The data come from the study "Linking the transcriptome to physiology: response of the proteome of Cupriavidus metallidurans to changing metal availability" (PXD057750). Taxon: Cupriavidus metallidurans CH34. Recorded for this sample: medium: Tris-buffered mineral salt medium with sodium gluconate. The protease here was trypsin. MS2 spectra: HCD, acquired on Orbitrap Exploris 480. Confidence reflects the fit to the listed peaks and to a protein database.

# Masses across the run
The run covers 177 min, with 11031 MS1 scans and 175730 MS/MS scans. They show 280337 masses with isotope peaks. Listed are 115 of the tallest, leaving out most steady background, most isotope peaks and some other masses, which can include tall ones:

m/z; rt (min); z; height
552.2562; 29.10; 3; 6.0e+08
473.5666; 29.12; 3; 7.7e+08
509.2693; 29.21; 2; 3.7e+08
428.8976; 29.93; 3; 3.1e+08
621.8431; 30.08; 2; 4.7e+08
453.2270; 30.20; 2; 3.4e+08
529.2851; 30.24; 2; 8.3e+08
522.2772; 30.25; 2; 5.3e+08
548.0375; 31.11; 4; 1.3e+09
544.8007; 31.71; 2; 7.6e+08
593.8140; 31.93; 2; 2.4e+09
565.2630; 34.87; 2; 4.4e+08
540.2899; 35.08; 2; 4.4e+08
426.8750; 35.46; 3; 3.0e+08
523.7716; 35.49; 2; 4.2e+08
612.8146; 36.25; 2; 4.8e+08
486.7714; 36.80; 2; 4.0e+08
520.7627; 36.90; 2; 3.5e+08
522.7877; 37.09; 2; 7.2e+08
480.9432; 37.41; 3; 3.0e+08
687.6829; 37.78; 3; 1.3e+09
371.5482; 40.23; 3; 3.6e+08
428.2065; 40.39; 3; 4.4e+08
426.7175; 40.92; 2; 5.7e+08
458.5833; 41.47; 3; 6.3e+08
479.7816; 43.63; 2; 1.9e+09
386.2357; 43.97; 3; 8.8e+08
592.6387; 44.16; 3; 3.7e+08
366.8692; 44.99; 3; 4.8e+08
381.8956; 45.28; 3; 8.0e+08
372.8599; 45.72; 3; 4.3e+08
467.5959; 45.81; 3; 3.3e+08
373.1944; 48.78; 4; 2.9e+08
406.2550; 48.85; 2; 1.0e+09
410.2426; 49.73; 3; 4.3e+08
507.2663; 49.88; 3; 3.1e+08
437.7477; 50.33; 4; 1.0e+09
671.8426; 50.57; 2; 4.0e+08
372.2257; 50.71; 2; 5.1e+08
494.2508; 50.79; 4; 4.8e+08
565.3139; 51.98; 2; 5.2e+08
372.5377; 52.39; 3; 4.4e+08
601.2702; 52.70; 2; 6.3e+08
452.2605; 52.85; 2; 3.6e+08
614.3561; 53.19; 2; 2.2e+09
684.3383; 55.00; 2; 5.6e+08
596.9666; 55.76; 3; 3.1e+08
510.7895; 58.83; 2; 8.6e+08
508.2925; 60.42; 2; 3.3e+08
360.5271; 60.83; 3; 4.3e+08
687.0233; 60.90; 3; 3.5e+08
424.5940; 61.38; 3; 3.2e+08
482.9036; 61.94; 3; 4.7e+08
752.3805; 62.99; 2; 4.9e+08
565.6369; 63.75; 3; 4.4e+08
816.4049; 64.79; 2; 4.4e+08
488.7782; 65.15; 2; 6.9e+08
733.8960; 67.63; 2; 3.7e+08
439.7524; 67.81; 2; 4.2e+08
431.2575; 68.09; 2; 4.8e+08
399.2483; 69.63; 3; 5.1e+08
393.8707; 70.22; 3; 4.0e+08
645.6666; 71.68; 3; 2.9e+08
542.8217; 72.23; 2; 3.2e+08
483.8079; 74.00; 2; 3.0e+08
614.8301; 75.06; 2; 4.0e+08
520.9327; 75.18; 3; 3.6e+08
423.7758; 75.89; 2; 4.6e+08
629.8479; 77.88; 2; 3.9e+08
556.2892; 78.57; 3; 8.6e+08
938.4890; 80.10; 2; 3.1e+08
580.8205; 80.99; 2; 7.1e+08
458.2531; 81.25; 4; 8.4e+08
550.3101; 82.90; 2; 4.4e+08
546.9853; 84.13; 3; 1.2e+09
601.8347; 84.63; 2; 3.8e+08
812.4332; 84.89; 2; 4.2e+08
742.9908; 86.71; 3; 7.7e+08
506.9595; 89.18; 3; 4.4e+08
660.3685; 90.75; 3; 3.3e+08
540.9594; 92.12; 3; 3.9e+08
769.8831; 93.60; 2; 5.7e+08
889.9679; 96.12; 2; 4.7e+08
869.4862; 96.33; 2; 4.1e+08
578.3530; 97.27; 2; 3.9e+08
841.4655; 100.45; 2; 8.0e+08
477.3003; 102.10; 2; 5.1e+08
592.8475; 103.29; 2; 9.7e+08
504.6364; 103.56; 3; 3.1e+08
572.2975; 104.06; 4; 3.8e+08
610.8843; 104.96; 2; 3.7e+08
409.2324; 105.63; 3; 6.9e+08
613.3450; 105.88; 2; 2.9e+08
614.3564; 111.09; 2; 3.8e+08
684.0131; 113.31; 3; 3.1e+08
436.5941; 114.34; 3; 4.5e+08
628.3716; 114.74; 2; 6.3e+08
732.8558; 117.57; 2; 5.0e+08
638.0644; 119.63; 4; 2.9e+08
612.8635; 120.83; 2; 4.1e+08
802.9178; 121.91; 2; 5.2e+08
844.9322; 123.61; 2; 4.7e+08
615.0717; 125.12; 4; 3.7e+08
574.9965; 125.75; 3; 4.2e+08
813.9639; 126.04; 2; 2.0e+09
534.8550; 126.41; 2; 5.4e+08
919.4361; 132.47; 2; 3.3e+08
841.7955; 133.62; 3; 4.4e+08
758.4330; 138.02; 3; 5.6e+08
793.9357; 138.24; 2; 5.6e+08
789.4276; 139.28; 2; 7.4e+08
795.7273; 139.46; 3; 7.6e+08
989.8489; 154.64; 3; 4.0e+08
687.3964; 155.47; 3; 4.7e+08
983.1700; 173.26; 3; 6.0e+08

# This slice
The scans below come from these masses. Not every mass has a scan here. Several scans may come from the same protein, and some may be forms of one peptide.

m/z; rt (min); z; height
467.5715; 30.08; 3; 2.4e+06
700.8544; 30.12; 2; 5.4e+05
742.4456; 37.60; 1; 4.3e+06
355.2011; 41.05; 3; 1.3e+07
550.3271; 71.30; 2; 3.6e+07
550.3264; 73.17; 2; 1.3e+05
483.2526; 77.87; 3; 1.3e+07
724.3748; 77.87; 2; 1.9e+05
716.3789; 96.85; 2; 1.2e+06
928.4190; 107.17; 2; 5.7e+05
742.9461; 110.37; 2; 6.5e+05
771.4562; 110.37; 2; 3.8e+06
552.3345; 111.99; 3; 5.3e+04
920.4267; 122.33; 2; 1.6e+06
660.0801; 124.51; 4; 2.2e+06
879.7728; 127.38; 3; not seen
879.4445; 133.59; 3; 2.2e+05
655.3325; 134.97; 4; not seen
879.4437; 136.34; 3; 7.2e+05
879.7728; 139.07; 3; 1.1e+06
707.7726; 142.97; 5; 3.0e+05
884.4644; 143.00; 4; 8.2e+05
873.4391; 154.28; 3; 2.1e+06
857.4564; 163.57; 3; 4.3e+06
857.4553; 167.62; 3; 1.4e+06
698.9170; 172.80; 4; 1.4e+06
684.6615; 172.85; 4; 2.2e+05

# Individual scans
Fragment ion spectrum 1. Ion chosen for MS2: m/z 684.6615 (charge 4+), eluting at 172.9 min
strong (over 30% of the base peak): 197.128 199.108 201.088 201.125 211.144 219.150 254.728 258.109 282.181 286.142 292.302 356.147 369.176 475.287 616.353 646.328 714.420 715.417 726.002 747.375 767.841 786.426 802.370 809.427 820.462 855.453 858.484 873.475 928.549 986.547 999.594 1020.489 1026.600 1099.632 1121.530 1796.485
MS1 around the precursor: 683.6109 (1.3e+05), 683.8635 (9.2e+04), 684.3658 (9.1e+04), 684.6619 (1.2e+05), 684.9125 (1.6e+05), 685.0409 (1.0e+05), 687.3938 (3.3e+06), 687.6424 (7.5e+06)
Interpreted peaks: 258.109 = int EAG, 282.181 = int PIA, 616.353 = b6, 715.417 = y7, 855.453 = y9-18, 858.484 = b8, 873.475 = y9, 986.547 = b9, 1099.632 = y11
Shortlist: {"IGALNFLEKPIALQKLLSAVEAGLAR": "60%", "another sequence or form": "40%"}

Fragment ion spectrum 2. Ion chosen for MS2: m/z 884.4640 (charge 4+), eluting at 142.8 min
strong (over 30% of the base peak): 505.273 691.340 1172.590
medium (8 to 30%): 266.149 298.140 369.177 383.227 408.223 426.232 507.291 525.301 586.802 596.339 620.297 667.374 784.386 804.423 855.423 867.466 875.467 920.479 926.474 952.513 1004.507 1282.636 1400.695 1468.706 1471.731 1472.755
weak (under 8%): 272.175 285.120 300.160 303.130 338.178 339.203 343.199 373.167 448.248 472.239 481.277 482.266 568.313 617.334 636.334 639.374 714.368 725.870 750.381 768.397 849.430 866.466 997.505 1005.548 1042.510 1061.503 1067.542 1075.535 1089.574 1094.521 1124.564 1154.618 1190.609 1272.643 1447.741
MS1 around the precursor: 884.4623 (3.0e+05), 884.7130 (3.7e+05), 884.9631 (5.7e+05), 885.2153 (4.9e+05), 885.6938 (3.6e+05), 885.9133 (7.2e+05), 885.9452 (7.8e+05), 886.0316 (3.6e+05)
Interpreted peaks: 298.140 = int PAE, 339.203 = int VAAP, 343.199 = int SAIA, 369.177 = int PAEA, 383.227 = int PSVV, 408.223 = b5-18, 426.232 = b5, 448.248 = y4, 505.273 = y5, 507.291 = b6-18, 525.301 = b6, 586.802 = y12^2, 596.339 = b7, 620.297 = y6, 636.334 = y13^2, 667.374 = b8, 691.340 = y7, 804.423 = y8, 875.467 = y9, 1004.507 = y10, 1075.535 = y11, 1172.590 = y12, 1400.695 = y14, 1471.731 = y15
Shortlist: {"AAPSVVAAPAAVSTGEAAVSAIATAEVPAEAIAN[Deamidated]GTATR": "90%"}

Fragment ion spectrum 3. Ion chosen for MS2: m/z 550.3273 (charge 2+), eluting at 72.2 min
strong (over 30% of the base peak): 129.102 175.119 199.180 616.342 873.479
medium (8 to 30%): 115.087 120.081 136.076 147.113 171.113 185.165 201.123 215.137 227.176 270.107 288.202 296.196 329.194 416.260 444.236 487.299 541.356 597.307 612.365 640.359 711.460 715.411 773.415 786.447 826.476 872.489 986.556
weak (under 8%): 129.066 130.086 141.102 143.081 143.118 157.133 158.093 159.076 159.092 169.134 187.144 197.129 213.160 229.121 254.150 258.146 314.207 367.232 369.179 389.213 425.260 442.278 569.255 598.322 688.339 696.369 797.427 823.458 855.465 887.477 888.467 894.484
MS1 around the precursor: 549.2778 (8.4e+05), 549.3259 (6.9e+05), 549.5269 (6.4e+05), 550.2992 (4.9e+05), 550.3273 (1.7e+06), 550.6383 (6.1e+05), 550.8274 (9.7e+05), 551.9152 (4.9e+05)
Interpreted peaks: 129.066 = int AG, 143.118 = int AV-28, 158.093 = y1-17, 159.076 = int SA, 171.113 = int AV, 175.119 = y1, 199.180 = a2, 201.123 = int LS, 227.176 = b2, 229.121 = int VE, 258.146 = int SAV, 296.196 = b3-18, 314.207 = b3, 367.232 = b4-18, 416.260 = y4, 487.299 = y5, 616.342 = y6, 715.411 = y7, 786.447 = y8, 855.465 = y9-18, 873.479 = y9, 986.556 = y10
Shortlist: {"LLSAVEAGLAR": "99%"}

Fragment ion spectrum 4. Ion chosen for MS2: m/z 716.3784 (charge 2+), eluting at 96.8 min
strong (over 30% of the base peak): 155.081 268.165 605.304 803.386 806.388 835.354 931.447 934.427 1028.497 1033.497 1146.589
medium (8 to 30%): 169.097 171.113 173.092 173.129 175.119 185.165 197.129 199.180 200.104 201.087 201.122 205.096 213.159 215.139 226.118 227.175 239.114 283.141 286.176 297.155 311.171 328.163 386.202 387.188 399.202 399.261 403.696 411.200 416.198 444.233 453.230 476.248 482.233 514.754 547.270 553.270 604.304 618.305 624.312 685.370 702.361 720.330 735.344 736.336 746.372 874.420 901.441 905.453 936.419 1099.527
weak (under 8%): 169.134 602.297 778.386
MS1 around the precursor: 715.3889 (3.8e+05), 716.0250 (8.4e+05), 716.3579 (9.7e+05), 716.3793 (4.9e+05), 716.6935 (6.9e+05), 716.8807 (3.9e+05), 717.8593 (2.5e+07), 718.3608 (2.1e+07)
Interpreted peaks: 155.081 = b2-18, 171.113 = int GI, 173.092 = b2, 175.119 = y1, 185.165 = int LV-28, 197.129 = int TI-18, 199.180 = int IL-28, 213.159 = int LV, 215.139 = int TI, 227.175 = int IL, 268.165 = b3-18, 286.176 = b3, 399.261 = b4, 605.304 = y5, 720.330 = y6, 835.354 = y7, 934.427 = y8, 1033.497 = y9, 1146.589 = y10
Shortlist: {"ATILVVDDEMGIR": "99%"}
Likely co-fragmented peptide: FGVSAAAMAVAAAPGAGGAAAAEEK (3+), giving 205.096 = b2, 547.270 = y5, 604.304 = b7, 618.305 = y6, 735.344 = b8, 746.372 = y8, 803.386 = y9, 806.388 = b9, 874.420 = y10, 905.453 = b10, 931.447 = y11, 1028.497 = y12

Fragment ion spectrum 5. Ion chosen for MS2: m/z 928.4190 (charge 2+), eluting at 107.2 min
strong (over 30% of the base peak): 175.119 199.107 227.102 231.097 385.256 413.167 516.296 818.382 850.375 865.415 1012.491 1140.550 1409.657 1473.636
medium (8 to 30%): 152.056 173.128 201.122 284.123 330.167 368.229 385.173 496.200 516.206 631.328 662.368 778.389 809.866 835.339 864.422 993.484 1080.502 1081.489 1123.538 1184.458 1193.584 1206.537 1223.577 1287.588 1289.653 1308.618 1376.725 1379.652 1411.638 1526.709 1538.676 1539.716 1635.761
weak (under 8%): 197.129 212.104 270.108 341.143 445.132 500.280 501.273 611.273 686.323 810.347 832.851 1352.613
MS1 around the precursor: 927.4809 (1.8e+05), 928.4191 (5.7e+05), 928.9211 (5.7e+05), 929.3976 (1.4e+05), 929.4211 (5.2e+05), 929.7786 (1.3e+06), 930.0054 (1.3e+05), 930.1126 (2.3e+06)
Interpreted peaks: 175.119 = y1, 197.129 = int VP, 199.107 = int PE-28, 227.102 = int PE, 284.123 = int PEG, 368.229 = y3-17, 385.256 = y3, 413.167 = int PEGE, 516.296 = y4, 631.328 = y5, 778.389 = y6, 818.382 = y14-64^2, 850.375 = y14^2, 865.415 = y7, 1012.491 = y8, 1123.538 = y9-17, 1140.550 = y9, 1287.588 = y10, 1409.657 = y12-64, 1473.636 = y12
Shortlist: {"GVPEGEM[Oxidation]QFSFDMPLR": "99%"}

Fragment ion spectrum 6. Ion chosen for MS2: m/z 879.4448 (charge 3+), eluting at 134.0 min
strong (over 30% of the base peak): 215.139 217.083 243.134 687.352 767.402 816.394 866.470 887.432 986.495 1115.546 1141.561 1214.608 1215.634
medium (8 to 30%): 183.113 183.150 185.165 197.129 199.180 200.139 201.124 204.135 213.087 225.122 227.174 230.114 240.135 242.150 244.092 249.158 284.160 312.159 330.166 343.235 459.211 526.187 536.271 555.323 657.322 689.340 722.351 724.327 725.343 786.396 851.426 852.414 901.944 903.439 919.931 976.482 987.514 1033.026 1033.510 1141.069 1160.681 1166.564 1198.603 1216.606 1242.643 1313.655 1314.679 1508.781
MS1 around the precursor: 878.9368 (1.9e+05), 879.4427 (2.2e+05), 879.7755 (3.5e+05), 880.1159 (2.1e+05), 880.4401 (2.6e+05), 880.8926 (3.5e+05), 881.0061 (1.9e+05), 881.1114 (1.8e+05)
Interpreted peaks: 215.139 = a2, 225.122 = b2-18, 243.134 = b2, 330.166 = int LSE, 687.352 = y6, 816.394 = y7, 887.432 = y8, 919.931 = y17^2, 976.482 = y18^2, 986.495 = y9, 1033.026 = y19^2, 1115.546 = y10, 1141.069 = y21^2, 1141.561 = y21^2 M+1, 1214.608 = y11, 1313.655 = y12
Shortlist: {"ELLSEILSDEGHVVEVAENAQQAR": "99%"}

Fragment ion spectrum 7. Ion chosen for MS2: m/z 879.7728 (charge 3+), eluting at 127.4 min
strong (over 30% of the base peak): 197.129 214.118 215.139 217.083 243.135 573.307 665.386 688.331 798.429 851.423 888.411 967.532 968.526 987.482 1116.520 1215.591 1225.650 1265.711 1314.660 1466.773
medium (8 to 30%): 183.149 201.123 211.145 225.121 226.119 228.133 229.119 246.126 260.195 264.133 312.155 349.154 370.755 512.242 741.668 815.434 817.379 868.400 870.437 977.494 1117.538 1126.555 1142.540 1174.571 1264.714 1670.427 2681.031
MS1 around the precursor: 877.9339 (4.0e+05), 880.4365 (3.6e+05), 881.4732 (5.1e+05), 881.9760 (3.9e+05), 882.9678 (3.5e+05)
Relative to scan 6, the neutral mass is about 0.98 Da heavier. Recurring here: scan 6's b2. Shifted by that mass: that scan's y6 to 688.331, y7 to 817.379, y8 to 888.411, y9 to 987.482, y10 to 1116.520.
Interpreted peaks: 215.139 = a2, 225.121 = b2-18, 243.135 = b2, 573.307 = y5, 688.331 = y6, 817.379 = y7, 868.400 = y16-17^2, 888.411 = y8, 987.482 = y9, 1116.520 = y10, 1215.591 = y11, 1314.660 = y12
Shortlist: {"ELLSEILSDEGHVVEVAEN[Deamidated]AQQAR": "90%"}

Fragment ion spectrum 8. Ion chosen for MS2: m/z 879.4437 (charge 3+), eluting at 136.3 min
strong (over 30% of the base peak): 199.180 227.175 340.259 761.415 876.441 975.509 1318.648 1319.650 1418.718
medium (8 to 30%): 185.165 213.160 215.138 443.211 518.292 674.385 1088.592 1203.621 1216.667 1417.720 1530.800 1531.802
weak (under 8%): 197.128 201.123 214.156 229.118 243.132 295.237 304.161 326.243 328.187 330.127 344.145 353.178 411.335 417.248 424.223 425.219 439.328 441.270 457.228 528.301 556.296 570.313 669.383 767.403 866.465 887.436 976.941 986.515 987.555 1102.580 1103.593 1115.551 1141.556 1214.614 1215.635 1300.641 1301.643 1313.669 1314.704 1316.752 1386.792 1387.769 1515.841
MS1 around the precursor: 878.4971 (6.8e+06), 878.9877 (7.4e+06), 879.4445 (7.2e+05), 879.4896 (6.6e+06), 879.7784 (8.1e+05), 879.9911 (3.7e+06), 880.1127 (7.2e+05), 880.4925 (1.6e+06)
Same precursor as scan 6, but 2 min later. The peaks in common include scan 6's b2, y8, y9, y10, y11 and y12.
Interpreted peaks: 215.138 = a2, 243.132 = b2, 887.436 = y8, 986.515 = y9, 1115.551 = y10, 1214.614 = y11, 1313.669 = y12
Shortlist: {"ELLSEILSDEGHVVEVAENAQQAR": "90%"}

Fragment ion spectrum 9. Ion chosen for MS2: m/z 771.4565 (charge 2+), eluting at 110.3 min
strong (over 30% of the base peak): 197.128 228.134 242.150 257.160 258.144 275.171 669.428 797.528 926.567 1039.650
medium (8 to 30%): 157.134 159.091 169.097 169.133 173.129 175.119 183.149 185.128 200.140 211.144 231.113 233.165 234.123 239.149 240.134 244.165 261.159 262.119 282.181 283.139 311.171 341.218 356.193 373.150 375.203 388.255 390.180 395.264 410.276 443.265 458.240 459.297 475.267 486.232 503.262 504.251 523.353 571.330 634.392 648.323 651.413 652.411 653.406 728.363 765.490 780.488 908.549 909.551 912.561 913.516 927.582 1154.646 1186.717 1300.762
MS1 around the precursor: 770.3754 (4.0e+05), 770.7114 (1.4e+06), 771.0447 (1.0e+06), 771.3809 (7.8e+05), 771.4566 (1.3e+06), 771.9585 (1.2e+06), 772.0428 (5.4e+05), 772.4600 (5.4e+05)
Interpreted peaks: 157.134 = int AL-28, 183.149 = int PI-28, 185.128 = int AL, 200.140 = int LN-28, 211.144 = int PI, 228.134 = int LN, 233.165 = int FL-28, 234.123 = int NF-28, 242.150 = b3, 257.160 = y2-18, 258.144 = y2-17, 261.159 = int FL, 262.119 = int NF, 275.171 = y2, 282.181 = int PIA, 356.193 = b4, 375.203 = int LNF, 388.255 = y3, 395.264 = int PIAL, 410.276 = int KPIA, 459.297 = y4, 475.267 = a5, 486.232 = b5-17, 503.262 = b5, 669.428 = y6, 728.363 = b7-17, 797.528 = y7, 908.549 = y8-18, 909.551 = y8-18 M+1, 926.567 = y8, 1039.650 = y9, 1154.646 = b11, 1186.717 = y10, 1300.762 = y11
Shortlist: {"GALNFLEKPIALQK": "99%"}

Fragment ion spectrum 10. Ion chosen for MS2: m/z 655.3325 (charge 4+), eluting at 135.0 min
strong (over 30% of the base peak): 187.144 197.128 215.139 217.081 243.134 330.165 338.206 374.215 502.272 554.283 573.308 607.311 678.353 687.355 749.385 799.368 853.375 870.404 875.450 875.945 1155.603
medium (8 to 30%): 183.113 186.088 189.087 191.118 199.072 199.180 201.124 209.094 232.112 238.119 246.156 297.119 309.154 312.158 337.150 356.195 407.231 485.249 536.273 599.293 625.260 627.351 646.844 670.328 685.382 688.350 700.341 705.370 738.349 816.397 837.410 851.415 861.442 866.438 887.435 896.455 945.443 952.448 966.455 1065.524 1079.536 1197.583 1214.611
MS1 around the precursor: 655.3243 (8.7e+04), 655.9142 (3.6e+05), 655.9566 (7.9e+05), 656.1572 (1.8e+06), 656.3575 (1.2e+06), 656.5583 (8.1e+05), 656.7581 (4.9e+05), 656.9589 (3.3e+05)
Interpreted peaks: none made
Shortlist: no confident match

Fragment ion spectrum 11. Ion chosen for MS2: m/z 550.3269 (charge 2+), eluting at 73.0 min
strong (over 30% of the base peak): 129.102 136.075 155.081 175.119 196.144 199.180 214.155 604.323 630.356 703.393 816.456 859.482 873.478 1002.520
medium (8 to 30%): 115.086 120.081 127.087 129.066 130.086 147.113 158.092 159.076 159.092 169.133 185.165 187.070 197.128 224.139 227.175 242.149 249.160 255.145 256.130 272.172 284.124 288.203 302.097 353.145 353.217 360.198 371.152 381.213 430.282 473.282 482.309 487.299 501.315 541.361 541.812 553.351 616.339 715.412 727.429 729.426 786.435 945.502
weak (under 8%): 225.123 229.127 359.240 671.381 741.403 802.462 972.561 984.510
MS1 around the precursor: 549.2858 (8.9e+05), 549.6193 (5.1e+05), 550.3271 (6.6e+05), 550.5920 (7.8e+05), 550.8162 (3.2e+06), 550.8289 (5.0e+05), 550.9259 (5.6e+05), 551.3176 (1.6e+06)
The same precursor as scan 3. The peaks in common include scan 3's b2, y1, y5, y6, y7 and y9.
Interpreted peaks: 158.092 = y1-17, 175.119 = y1, 199.180 = a2, 227.175 = b2, 229.127 = y2-17, 359.240 = y3, 487.299 = y5, 541.812 = parent-17^2, 616.339 = y6, 715.412 = y7, 873.478 = y9
Shortlist: {"LLSAVEAGLAR": "99%"}
Likely co-fragmented peptide: QIGVVMLANR (2+), giving 242.149 = b2, 360.198 = y3, 473.282 = y4, 604.323 = y5, 703.393 = y6, 802.462 = y7, 859.482 = y8, 972.561 = y9

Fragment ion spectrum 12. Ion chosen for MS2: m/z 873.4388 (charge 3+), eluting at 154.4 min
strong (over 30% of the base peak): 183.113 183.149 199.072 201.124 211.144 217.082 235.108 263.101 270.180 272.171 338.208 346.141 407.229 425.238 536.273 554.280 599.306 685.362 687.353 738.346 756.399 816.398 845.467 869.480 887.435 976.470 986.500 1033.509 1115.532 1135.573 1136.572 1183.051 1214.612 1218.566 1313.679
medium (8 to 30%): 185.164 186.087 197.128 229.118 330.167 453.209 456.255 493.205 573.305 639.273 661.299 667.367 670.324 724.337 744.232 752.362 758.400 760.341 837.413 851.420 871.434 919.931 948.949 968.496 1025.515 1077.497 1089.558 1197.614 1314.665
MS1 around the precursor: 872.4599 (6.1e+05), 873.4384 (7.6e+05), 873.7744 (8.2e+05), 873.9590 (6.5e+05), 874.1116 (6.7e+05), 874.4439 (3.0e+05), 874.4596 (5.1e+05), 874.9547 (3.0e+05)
Compared with scan 8, this peptide measures about 18.01 Da lighter. The peaks in common include that scan's y8, y9, y10, y11 and y12.
Interpreted peaks: 183.113 = int LS-18, 186.087 = int NA, 197.128 = a2, 199.072 = int SE-18, 201.124 = int LS, 217.082 = int SE, 229.118 = int VE, 330.167 = int LSE, 338.208 = b3, 407.229 = b4-18, 425.238 = b4, 536.273 = b5-18, 554.280 = b5, 573.305 = y5, 599.306 = y11-17^2, 667.367 = b6, 670.324 = y6-17, 687.353 = y6, 816.398 = y7, 887.435 = y8, 919.931 = y17^2, 968.496 = y9-18, 976.470 = y18^2, 986.500 = y9, 1115.532 = y10, 1197.614 = y22^2, 1214.612 = y11, 1313.679 = y12
Shortlist: {"[Glu->pyro-Glu]-ELLSEILSDEGHVVEVAENAQQAR": "75%", "another sequence or form": "25%"}

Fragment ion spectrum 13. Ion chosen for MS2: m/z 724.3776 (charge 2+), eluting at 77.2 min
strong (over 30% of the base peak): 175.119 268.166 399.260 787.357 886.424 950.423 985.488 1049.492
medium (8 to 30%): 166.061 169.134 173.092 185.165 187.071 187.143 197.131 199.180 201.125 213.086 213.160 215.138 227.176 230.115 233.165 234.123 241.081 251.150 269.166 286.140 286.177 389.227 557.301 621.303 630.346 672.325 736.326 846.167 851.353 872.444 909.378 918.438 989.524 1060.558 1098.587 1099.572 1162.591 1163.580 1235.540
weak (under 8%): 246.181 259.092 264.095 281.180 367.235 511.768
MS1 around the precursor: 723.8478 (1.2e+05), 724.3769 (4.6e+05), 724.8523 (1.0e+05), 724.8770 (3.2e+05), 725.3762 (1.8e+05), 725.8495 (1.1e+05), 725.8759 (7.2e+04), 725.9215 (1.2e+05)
Relative to scan 4, this peptide measures about 16.00 Da heavier. The peaks in common include that scan's b2, b3, b4 and y1. Moved by the same mass: scan 4's y5 to 621.303, y6 to 736.326, y7 to 851.353, y8 to 950.423, y9 to 1049.492.
Interpreted peaks: 173.092 = b2, 175.119 = y1, 268.166 = b3-18, 286.177 = b3, 399.260 = b4, 557.301 = y5-64, 621.303 = y5, 736.326 = y6, 787.357 = y7-64, 851.353 = y7, 886.424 = y8-64, 950.423 = y8, 985.488 = y9-64, 1049.492 = y9
Shortlist: {"ATILVVDDEM[Oxidation]GIR": "99%"}

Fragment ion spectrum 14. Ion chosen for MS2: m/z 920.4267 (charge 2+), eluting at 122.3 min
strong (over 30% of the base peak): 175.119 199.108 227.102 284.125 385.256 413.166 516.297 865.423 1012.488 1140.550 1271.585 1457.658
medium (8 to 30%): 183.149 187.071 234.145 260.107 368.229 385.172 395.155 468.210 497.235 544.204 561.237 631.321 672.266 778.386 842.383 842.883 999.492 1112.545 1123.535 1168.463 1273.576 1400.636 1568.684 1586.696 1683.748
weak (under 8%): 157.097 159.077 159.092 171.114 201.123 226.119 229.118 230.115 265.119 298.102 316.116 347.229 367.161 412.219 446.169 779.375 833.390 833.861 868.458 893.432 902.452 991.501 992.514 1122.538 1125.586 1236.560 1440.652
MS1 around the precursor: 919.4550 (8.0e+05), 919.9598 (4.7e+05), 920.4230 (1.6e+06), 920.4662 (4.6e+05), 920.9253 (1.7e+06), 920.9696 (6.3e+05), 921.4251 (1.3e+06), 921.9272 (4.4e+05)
Against scan 5, the neutral mass is about 15.98 Da lighter. Recurring here: that scan's y1, y3, y4, y5, y6, y7, y8 and y9. Moved by the same mass, divided by the ion's charge: scan 5's y10 to 1271.585, y12 to 1457.658, y14^2 to 842.383.
Interpreted peaks: 157.097 = b2, 159.077 = int EG-28, 175.119 = y1, 187.071 = int EG, 199.108 = int PE-28, 227.102 = int PE, 260.107 = int MQ, 284.125 = int PEG, 298.102 = int EGE-18, 316.116 = int EGE, 368.229 = y3-17, 385.256 = y3, 413.166 = int PEGE, 446.169 = int GEMQ, 516.297 = y4, 544.204 = int PEGEM, 631.321 = y5, 672.266 = int PEGEMQ, 778.386 = y6, 833.861 = y14-17^2, 842.383 = y14^2, 842.883 = y14^2 M+1, 865.423 = y7, 1012.488 = y8, 1122.538 = y9-18, 1123.535 = y9-17, 1140.550 = y9, 1271.585 = y10, 1400.636 = y11, 1457.658 = y12, 1568.684 = y13-18, 1586.696 = y13, 1683.748 = y14
Shortlist: {"GVPEGEMQFSFDMPLR": "99%"}

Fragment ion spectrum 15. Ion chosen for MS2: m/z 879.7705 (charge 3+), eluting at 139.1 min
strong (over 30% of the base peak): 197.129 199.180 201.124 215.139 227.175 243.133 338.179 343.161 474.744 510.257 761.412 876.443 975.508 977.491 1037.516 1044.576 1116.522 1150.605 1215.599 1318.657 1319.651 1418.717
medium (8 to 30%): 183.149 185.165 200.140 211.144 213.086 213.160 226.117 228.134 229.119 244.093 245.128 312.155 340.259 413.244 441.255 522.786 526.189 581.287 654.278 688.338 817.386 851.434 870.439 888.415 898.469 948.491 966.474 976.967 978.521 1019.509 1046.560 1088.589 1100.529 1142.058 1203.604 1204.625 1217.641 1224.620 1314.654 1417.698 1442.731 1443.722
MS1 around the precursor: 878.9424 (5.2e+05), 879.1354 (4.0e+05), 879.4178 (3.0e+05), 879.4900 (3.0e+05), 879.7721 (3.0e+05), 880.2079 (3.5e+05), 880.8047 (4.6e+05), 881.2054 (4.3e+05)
The same precursor as scan 7, but 12 min later. Shared peaks include that scan's b2, y6, y7, y8, y10, y11 and y12.
Interpreted peaks: 215.139 = a2, 243.133 = b2, 688.338 = y6, 817.386 = y7, 888.415 = y8, 966.474 = b18-18^2, 975.508 = b18^2, 976.967 = y18^2, 1116.522 = y10, 1215.599 = y11, 1314.654 = y12
Shortlist: {"ELLSEILSDEGHVVEVAEN[Deamidated]AQQAR": "55%", "ELLSEILSDEGHVVEVAENAQ[Deamidated]QAR": "15%", "ELLSEILSDEGHVVEVAENAQQ[Deamidated]AR": "15%", "another sequence or form": "15%"}

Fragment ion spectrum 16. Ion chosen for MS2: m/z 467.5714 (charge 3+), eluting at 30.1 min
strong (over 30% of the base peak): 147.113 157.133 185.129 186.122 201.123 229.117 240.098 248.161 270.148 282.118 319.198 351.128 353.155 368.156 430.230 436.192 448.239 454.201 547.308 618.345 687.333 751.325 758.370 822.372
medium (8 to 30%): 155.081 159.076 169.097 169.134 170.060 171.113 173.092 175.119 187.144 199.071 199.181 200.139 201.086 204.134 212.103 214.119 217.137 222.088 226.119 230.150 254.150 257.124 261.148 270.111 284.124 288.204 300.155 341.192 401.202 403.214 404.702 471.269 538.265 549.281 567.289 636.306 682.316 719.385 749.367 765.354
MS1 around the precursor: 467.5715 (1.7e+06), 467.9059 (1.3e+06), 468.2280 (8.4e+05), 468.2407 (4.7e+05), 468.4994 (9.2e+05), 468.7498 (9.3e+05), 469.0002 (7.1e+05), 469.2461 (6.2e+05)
Interpreted peaks: 147.113 = y1, 155.081 = int AT-18, 171.113 = int AV, 173.092 = int AT, 201.086 = int EA, 201.123 = int ID-28, 229.117 = int ID, 230.150 = y2-18, 248.161 = y2, 282.118 = b3, 300.155 = int AVE, 319.198 = y3, 353.155 = b4, 401.202 = int ATID, 430.230 = y4-18, 436.192 = b5-18, 448.239 = y4, 454.201 = b5, 547.308 = y5, 549.281 = b6-18, 567.289 = b6, 618.345 = y6, 682.316 = b7, 765.354 = b8-18
Shortlist: {"SGHATIDTAVEATK": "99%"}

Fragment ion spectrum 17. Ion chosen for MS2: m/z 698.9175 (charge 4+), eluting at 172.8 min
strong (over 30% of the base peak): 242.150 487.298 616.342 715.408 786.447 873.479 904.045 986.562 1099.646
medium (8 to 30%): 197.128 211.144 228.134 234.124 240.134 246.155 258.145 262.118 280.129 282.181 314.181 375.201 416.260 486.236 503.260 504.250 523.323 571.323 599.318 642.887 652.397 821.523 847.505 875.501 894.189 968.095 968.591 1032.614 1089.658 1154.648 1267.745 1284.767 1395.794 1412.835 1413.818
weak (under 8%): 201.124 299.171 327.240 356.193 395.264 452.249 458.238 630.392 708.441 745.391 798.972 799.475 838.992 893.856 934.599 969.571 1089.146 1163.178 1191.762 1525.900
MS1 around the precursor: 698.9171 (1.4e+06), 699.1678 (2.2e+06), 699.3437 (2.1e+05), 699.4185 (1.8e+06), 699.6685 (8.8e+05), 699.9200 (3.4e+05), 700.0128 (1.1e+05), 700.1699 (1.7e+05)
Against scan 3, the neutral mass is about 1693.00 Da heavier. Recurring here: that scan's y4, y5, y7, y8 and y9.
Interpreted peaks: 201.124 = int LS, 211.144 = int PI, 228.134 = int LN, 234.124 = int NF-28, 240.134 = int EK-18, 242.150 = b3, 246.155 = y2, 258.145 = int EK, 262.118 = int NF, 282.181 = int PIA, 299.171 = int ALN, 314.181 = int QK[Carbamidomethyl], 356.193 = int GALN, 375.201 = int LNF, 395.264 = int PIAL, 416.260 = y4, 452.249 = b5-17, 487.298 = y5, 523.323 = int PIALQ, 599.318 = b6-17, 616.342 = b6, 642.887 = y12^2, 708.441 = int PIALQK[Carbamidomethyl], 715.408 = y7, 786.447 = y8, 798.972 = y15^2, 799.475 = y15^2 M+1, 838.992 = b15-17^2, 847.505 = b15^2, 873.479 = y9, 893.856 = y25^3, 894.189 = y25^3 M+1, 904.045 = b16^2, 968.095 = y18^2, 968.591 = y18^2 M+1, 986.562 = b9, 1032.614 = y19^2, 1089.146 = b20^2, 1099.646 = y11, 1267.745 = b12, 1284.767 = y12, 1395.794 = y13-17, 1412.835 = y13, 1525.900 = y14
Shortlist: {"IGALNFLEKPIALQK[Carbamidomethyl]LLSAVEAGLAR": "90%"}

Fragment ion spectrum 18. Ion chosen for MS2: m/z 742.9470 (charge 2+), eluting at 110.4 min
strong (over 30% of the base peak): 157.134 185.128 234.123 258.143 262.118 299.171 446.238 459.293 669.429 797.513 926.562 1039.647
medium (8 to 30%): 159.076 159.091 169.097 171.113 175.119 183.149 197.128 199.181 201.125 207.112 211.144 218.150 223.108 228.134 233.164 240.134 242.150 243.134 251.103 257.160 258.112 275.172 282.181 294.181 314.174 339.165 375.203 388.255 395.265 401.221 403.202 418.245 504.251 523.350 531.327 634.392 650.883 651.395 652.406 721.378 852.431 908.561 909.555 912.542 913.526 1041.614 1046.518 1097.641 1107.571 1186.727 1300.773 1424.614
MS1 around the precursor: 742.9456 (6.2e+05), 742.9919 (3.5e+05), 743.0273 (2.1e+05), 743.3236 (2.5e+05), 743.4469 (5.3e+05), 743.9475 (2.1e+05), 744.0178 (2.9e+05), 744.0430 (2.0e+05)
Against scan 9, the neutral mass is about 57.02 Da lighter. The two peak together, so the shorter may have broken off the longer in the ion source. The peaks in common include that scan's y3, y4, y6, y7, y8, y9, y10 and y11. Shifted by that mass: scan 9's b3 to 185.128 (b2 here), b4 to 299.171 (b3 here), b5 to 446.238 (b4 here), b11 to 1097.641 (b10 here).
Interpreted peaks: 157.134 = a2, 183.149 = int PI-28, 185.128 = b2, 211.144 = int PI, 228.134 = int LN, 234.123 = int NF-28, 242.150 = int LQ, 243.134 = int LE, 257.160 = y2-18, 258.143 = y2-17, 262.118 = int NF, 275.172 = y2, 282.181 = int PIA, 299.171 = b3, 375.203 = int LNF, 388.255 = y3, 395.265 = int PIAL, 418.245 = a4, 446.238 = b4, 459.293 = y4, 650.883 = y11^2, 652.406 = y6-17, 669.429 = y6, 797.513 = y7, 908.561 = y8-18, 913.526 = b8, 926.562 = y8, 1039.647 = y9, 1097.641 = b10, 1186.727 = y10, 1300.773 = y11
Shortlist: {"ALNFLEKPIALQK": "99%"}

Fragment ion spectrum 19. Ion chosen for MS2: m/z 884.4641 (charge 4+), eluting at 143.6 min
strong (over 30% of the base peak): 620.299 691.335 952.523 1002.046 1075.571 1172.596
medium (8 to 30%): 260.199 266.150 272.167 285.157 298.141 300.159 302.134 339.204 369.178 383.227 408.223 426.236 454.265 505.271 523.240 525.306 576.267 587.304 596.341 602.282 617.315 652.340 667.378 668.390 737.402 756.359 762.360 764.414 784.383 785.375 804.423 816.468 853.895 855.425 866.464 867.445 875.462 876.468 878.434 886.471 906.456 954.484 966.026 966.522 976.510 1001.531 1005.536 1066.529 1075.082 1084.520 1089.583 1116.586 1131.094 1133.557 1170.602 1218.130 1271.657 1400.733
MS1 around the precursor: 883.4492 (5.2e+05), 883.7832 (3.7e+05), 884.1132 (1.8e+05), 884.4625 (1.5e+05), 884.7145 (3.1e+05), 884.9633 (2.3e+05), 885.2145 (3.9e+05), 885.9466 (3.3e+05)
Same precursor as scan 2. The peaks in common include that scan's b7, b8, y5, y6, y7, y8, y9 and y12.
Interpreted peaks: 298.141 = int PAE, 302.134 = y6-17^2, 339.204 = int VAAP, 369.178 = int PAEA, 383.227 = int PSVV, 408.223 = b5-18, 426.236 = b5, 454.265 = int PSVVA, 505.271 = y5, 525.306 = b6, 596.341 = b7, 602.282 = y6-18, 620.299 = y6, 667.378 = b8, 691.335 = y7, 804.423 = y8, 875.462 = y9, 1172.596 = y12, 1271.657 = y13
Shortlist: {"AAPSVVAAPAAVSTGEAAVSAIATAEVPAEAIAN[Deamidated]GTATR": "90%"}

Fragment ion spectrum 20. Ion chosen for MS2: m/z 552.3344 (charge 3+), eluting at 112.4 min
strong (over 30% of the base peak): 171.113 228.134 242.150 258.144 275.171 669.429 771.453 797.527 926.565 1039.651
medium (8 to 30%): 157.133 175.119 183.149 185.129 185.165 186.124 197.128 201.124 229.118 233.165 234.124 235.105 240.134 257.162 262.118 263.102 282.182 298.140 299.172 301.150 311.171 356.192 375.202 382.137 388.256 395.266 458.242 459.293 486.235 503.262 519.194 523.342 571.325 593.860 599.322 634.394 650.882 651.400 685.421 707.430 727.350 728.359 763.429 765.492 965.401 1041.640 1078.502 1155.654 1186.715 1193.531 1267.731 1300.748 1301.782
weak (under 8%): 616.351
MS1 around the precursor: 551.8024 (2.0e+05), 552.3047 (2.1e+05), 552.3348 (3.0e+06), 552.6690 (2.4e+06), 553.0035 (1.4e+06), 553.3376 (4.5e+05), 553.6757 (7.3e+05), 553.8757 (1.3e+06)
Compared with scan 9, the neutral mass is about 113.08 Da heavier. The peaks in common include that scan's y3, y4, y6, y7, y8, y9, y10 and y11. Moved by the same mass: scan 9's b5 to 616.351 (b6 here), b11 to 1267.731 (b12 here).
Interpreted peaks: 157.133 = int AL-28, 171.113 = b2, 185.129 = int AL, 228.134 = int LN, 234.124 = int NF-28, 242.150 = b3, 257.162 = y2-18, 258.144 = y2-17, 262.118 = int NF, 275.171 = y2, 282.182 = int PIA, 299.172 = int ALN, 356.192 = int GALN, 375.202 = int LNF, 388.256 = y3, 395.266 = int PIAL, 459.293 = y4, 593.860 = y10^2, 599.322 = b6-17, 616.351 = b6, 650.882 = y11^2, 669.429 = y6, 707.430 = y12^2, 771.453 = y14^2, 797.527 = y7, 926.565 = y8, 1039.651 = y9, 1186.715 = y10, 1267.731 = b12, 1300.748 = y11
Shortlist: {"IGALNFLEKPIALQK": "99%"}

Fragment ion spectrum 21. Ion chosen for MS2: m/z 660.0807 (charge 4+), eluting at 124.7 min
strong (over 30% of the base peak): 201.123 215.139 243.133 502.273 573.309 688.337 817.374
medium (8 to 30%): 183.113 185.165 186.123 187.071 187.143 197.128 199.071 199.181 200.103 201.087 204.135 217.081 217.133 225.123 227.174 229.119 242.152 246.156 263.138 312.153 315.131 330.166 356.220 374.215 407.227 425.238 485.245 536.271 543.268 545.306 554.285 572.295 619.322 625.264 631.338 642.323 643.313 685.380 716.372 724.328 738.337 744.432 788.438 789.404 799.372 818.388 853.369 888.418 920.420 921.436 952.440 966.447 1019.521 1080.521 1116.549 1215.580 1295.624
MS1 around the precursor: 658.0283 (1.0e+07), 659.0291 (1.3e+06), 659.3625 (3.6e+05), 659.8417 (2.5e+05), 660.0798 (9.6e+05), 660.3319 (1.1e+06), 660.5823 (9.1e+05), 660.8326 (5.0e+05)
Same neutral mass as scan 7, in a different charge state, but 3 min earlier. Shared peaks include that scan's b2, y5, y6, y7, y8 and y11.
Interpreted peaks: 183.113 = int LS-18, 187.071 = int EG, 199.071 = int SE-18, 199.181 = int LL-28, 200.103 = int AQ, 201.087 = int AE, 201.123 = int LS, 215.139 = a2, 217.081 = int SE, 225.123 = b2-18, 227.174 = int LL, 229.119 = int VE, 243.133 = b2, 246.156 = y2, 312.153 = int LSE-18, 315.131 = int N[Deamidated]AQ, 330.166 = int LSE, 356.220 = b3, 374.215 = y3, 425.238 = b4-18, 485.245 = y4-17, 502.273 = y4, 554.285 = b5-18, 572.295 = b5, 573.309 = y5, 685.380 = b6, 688.337 = y6, 799.372 = y7-18, 817.374 = y7, 888.418 = y8, 920.420 = y17^2, 1116.549 = y10, 1215.580 = y11
Shortlist: {"ELLSEILSDEGHVVEVAEN[Deamidated]AQQAR": "99%"}

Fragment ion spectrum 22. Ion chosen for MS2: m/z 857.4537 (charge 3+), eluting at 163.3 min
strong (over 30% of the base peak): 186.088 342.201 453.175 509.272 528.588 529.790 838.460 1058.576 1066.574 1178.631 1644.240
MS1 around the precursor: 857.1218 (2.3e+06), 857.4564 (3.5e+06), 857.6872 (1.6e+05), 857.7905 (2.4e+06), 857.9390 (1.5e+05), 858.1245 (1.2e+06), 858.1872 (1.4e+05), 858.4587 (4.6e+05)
Interpreted peaks: 342.201 = int LLD, 529.790 = y10^2, 838.460 = b9, 1058.576 = y10, 1066.574 = b11
Shortlist: {"AGATPDLVLLDIWM[Oxidation]PDTDGVTLLK": "60%", "another sequence or form": "40%"}

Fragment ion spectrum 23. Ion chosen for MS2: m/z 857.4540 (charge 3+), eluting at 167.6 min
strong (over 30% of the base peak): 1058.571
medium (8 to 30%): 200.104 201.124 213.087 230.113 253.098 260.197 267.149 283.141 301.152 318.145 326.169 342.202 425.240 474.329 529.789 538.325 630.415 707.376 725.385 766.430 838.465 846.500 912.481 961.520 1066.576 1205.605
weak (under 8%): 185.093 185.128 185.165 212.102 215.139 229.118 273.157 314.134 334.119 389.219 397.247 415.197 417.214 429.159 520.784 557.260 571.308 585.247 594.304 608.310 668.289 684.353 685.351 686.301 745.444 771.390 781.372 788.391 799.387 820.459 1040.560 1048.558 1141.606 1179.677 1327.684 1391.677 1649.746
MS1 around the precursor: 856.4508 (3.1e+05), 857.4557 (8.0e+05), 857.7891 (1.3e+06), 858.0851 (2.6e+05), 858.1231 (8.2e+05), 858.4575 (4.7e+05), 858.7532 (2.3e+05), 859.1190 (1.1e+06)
Interpreted peaks: 185.093 = int PD-28, 200.104 = b3, 201.124 = int VT, 212.102 = int GAT-18, 213.087 = int PD, 215.139 = int TL, 229.118 = int DL, 230.113 = int GAT, 260.197 = y2, 273.157 = a4, 283.141 = b4-18, 301.152 = b4, 314.134 = int TPD, 326.169 = int PDL, 342.202 = int LLD, 415.197 = int DIW, 425.240 = int PDLV, 429.159 = int PDTD, 474.329 = y4, 520.784 = y10-18^2, 529.789 = y10^2, 538.325 = int PDLVL, 585.247 = int PDTDGV, 594.304 = y11-18^2, 608.310 = b7-18, 630.415 = y6, 707.376 = b8-18, 725.385 = b8, 745.444 = y7, 820.459 = b9-18, 838.465 = b9, 846.500 = y8, 961.520 = y9, 1040.560 = y10-18, 1048.558 = b11-18, 1058.571 = y10, 1066.576 = b11, 1141.606 = y11-64, 1179.677 = b12, 1205.605 = y11, 1327.684 = y12-64, 1391.677 = y12
Shortlist: {"AGATPDLVLLDIWM[Oxidation]PDTDGVTLLK": "99%"}

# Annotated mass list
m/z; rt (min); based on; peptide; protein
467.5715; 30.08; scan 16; SGHATIDTAVEATK; Two-component system response regulator(CheY-like receiver) (Q1LHE5)
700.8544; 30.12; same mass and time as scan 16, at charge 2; SGHATIDTAVEATK; Two-component system response regulator(CheY-like receiver) (Q1LHE5)
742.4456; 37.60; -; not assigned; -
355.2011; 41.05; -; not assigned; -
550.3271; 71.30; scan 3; LLSAVEAGLAR; Two-component system response regulator(CheY-like receiver) (Q1LHE5)
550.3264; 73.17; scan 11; LLSAVEAGLAR; Two-component system response regulator(CheY-like receiver) (Q1LHE5)
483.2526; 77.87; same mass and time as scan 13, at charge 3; ATILVVDDEM[Oxidation]GIR; Two-component system response regulator(CheY-like receiver) (Q1LHE5)
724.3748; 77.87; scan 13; ATILVVDDEM[Oxidation]GIR; Two-component system response regulator(CheY-like receiver) (Q1LHE5)
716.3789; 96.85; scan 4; ATILVVDDEMGIR; Two-component system response regulator(CheY-like receiver) (Q1LHE5)
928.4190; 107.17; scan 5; GVPEGEM[Oxidation]QFSFDMPLR; Two-component system response regulator(CheY-like receiver) (Q1LHE5)
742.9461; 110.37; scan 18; ALNFLEKPIALQK; Two-component system response regulator(CheY-like receiver) (Q1LHE5)
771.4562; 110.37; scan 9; GALNFLEKPIALQK; Two-component system response regulator(CheY-like receiver) (Q1LHE5)
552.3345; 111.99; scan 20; IGALNFLEKPIALQK; Two-component system response regulator(CheY-like receiver) (Q1LHE5)
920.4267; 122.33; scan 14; GVPEGEMQFSFDMPLR; Two-component system response regulator(CheY-like receiver) (Q1LHE5)
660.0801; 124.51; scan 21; ELLSEILSDEGHVVEVAEN[Deamidated]AQQAR; Two-component system response regulator(CheY-like receiver) (Q1LHE5)
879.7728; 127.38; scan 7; ELLSEILSDEGHVVEVAEN[Deamidated]AQQAR; Two-component system response regulator(CheY-like receiver) (Q1LHE5)
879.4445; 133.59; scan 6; ELLSEILSDEGHVVEVAENAQQAR; Two-component system response regulator(CheY-like receiver) (Q1LHE5)
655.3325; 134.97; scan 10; not assigned; -
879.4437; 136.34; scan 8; ELLSEILSDEGHVVEVAENAQQAR; Two-component system response regulator(CheY-like receiver) (Q1LHE5)
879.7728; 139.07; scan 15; ELLSEILSDEGHVVEVAEN[Deamidated]AQQAR (site uncertain); Two-component system response regulator(CheY-like receiver) (Q1LHE5)
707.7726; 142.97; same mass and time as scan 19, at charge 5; AAPSVVAAPAAVSTGEAAVSAIATAEVPAEAIAN[Deamidated]GTATR; Two-component system response regulator(CheY-like receiver) (Q1LHE5)
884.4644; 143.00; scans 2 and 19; AAPSVVAAPAAVSTGEAAVSAIATAEVPAEAIAN[Deamidated]GTATR; Two-component system response regulator(CheY-like receiver) (Q1LHE5)
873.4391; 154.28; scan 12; [Glu->pyro-Glu]-ELLSEILSDEGHVVEVAENAQQAR (uncertain); Two-component system response regulator(CheY-like receiver) (Q1LHE5), if the peptide is right
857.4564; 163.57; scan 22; AGATPDLVLLDIWM[Oxidation]PDTDGVTLLK (uncertain); Two-component system response regulator(CheY-like receiver) (Q1LHE5), if the peptide is right
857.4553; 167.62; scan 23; AGATPDLVLLDIWM[Oxidation]PDTDGVTLLK; Two-component system response regulator(CheY-like receiver) (Q1LHE5)
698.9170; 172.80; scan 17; IGALNFLEKPIALQK[Carbamidomethyl]LLSAVEAGLAR; Two-component system response regulator(CheY-like receiver) (Q1LHE5)
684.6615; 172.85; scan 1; IGALNFLEKPIALQKLLSAVEAGLAR (uncertain); Two-component system response regulator(CheY-like receiver) (Q1LHE5), if the peptide is right

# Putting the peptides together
- Scans 2, 3, 4, 5, 6, 7, 8, 9, 11, 13, 14, 15, 16, 17, 18, 19, 20, 21 and 23: 11 peptides of Two-component system response regulator(CheY-like receiver) (Rmet_3559, Q1LHE5). These scans cover residues 2-38, 42-65, 81-120 and 127-181 of its 238 residues. Scans 1, 12 and 22 may belong here too.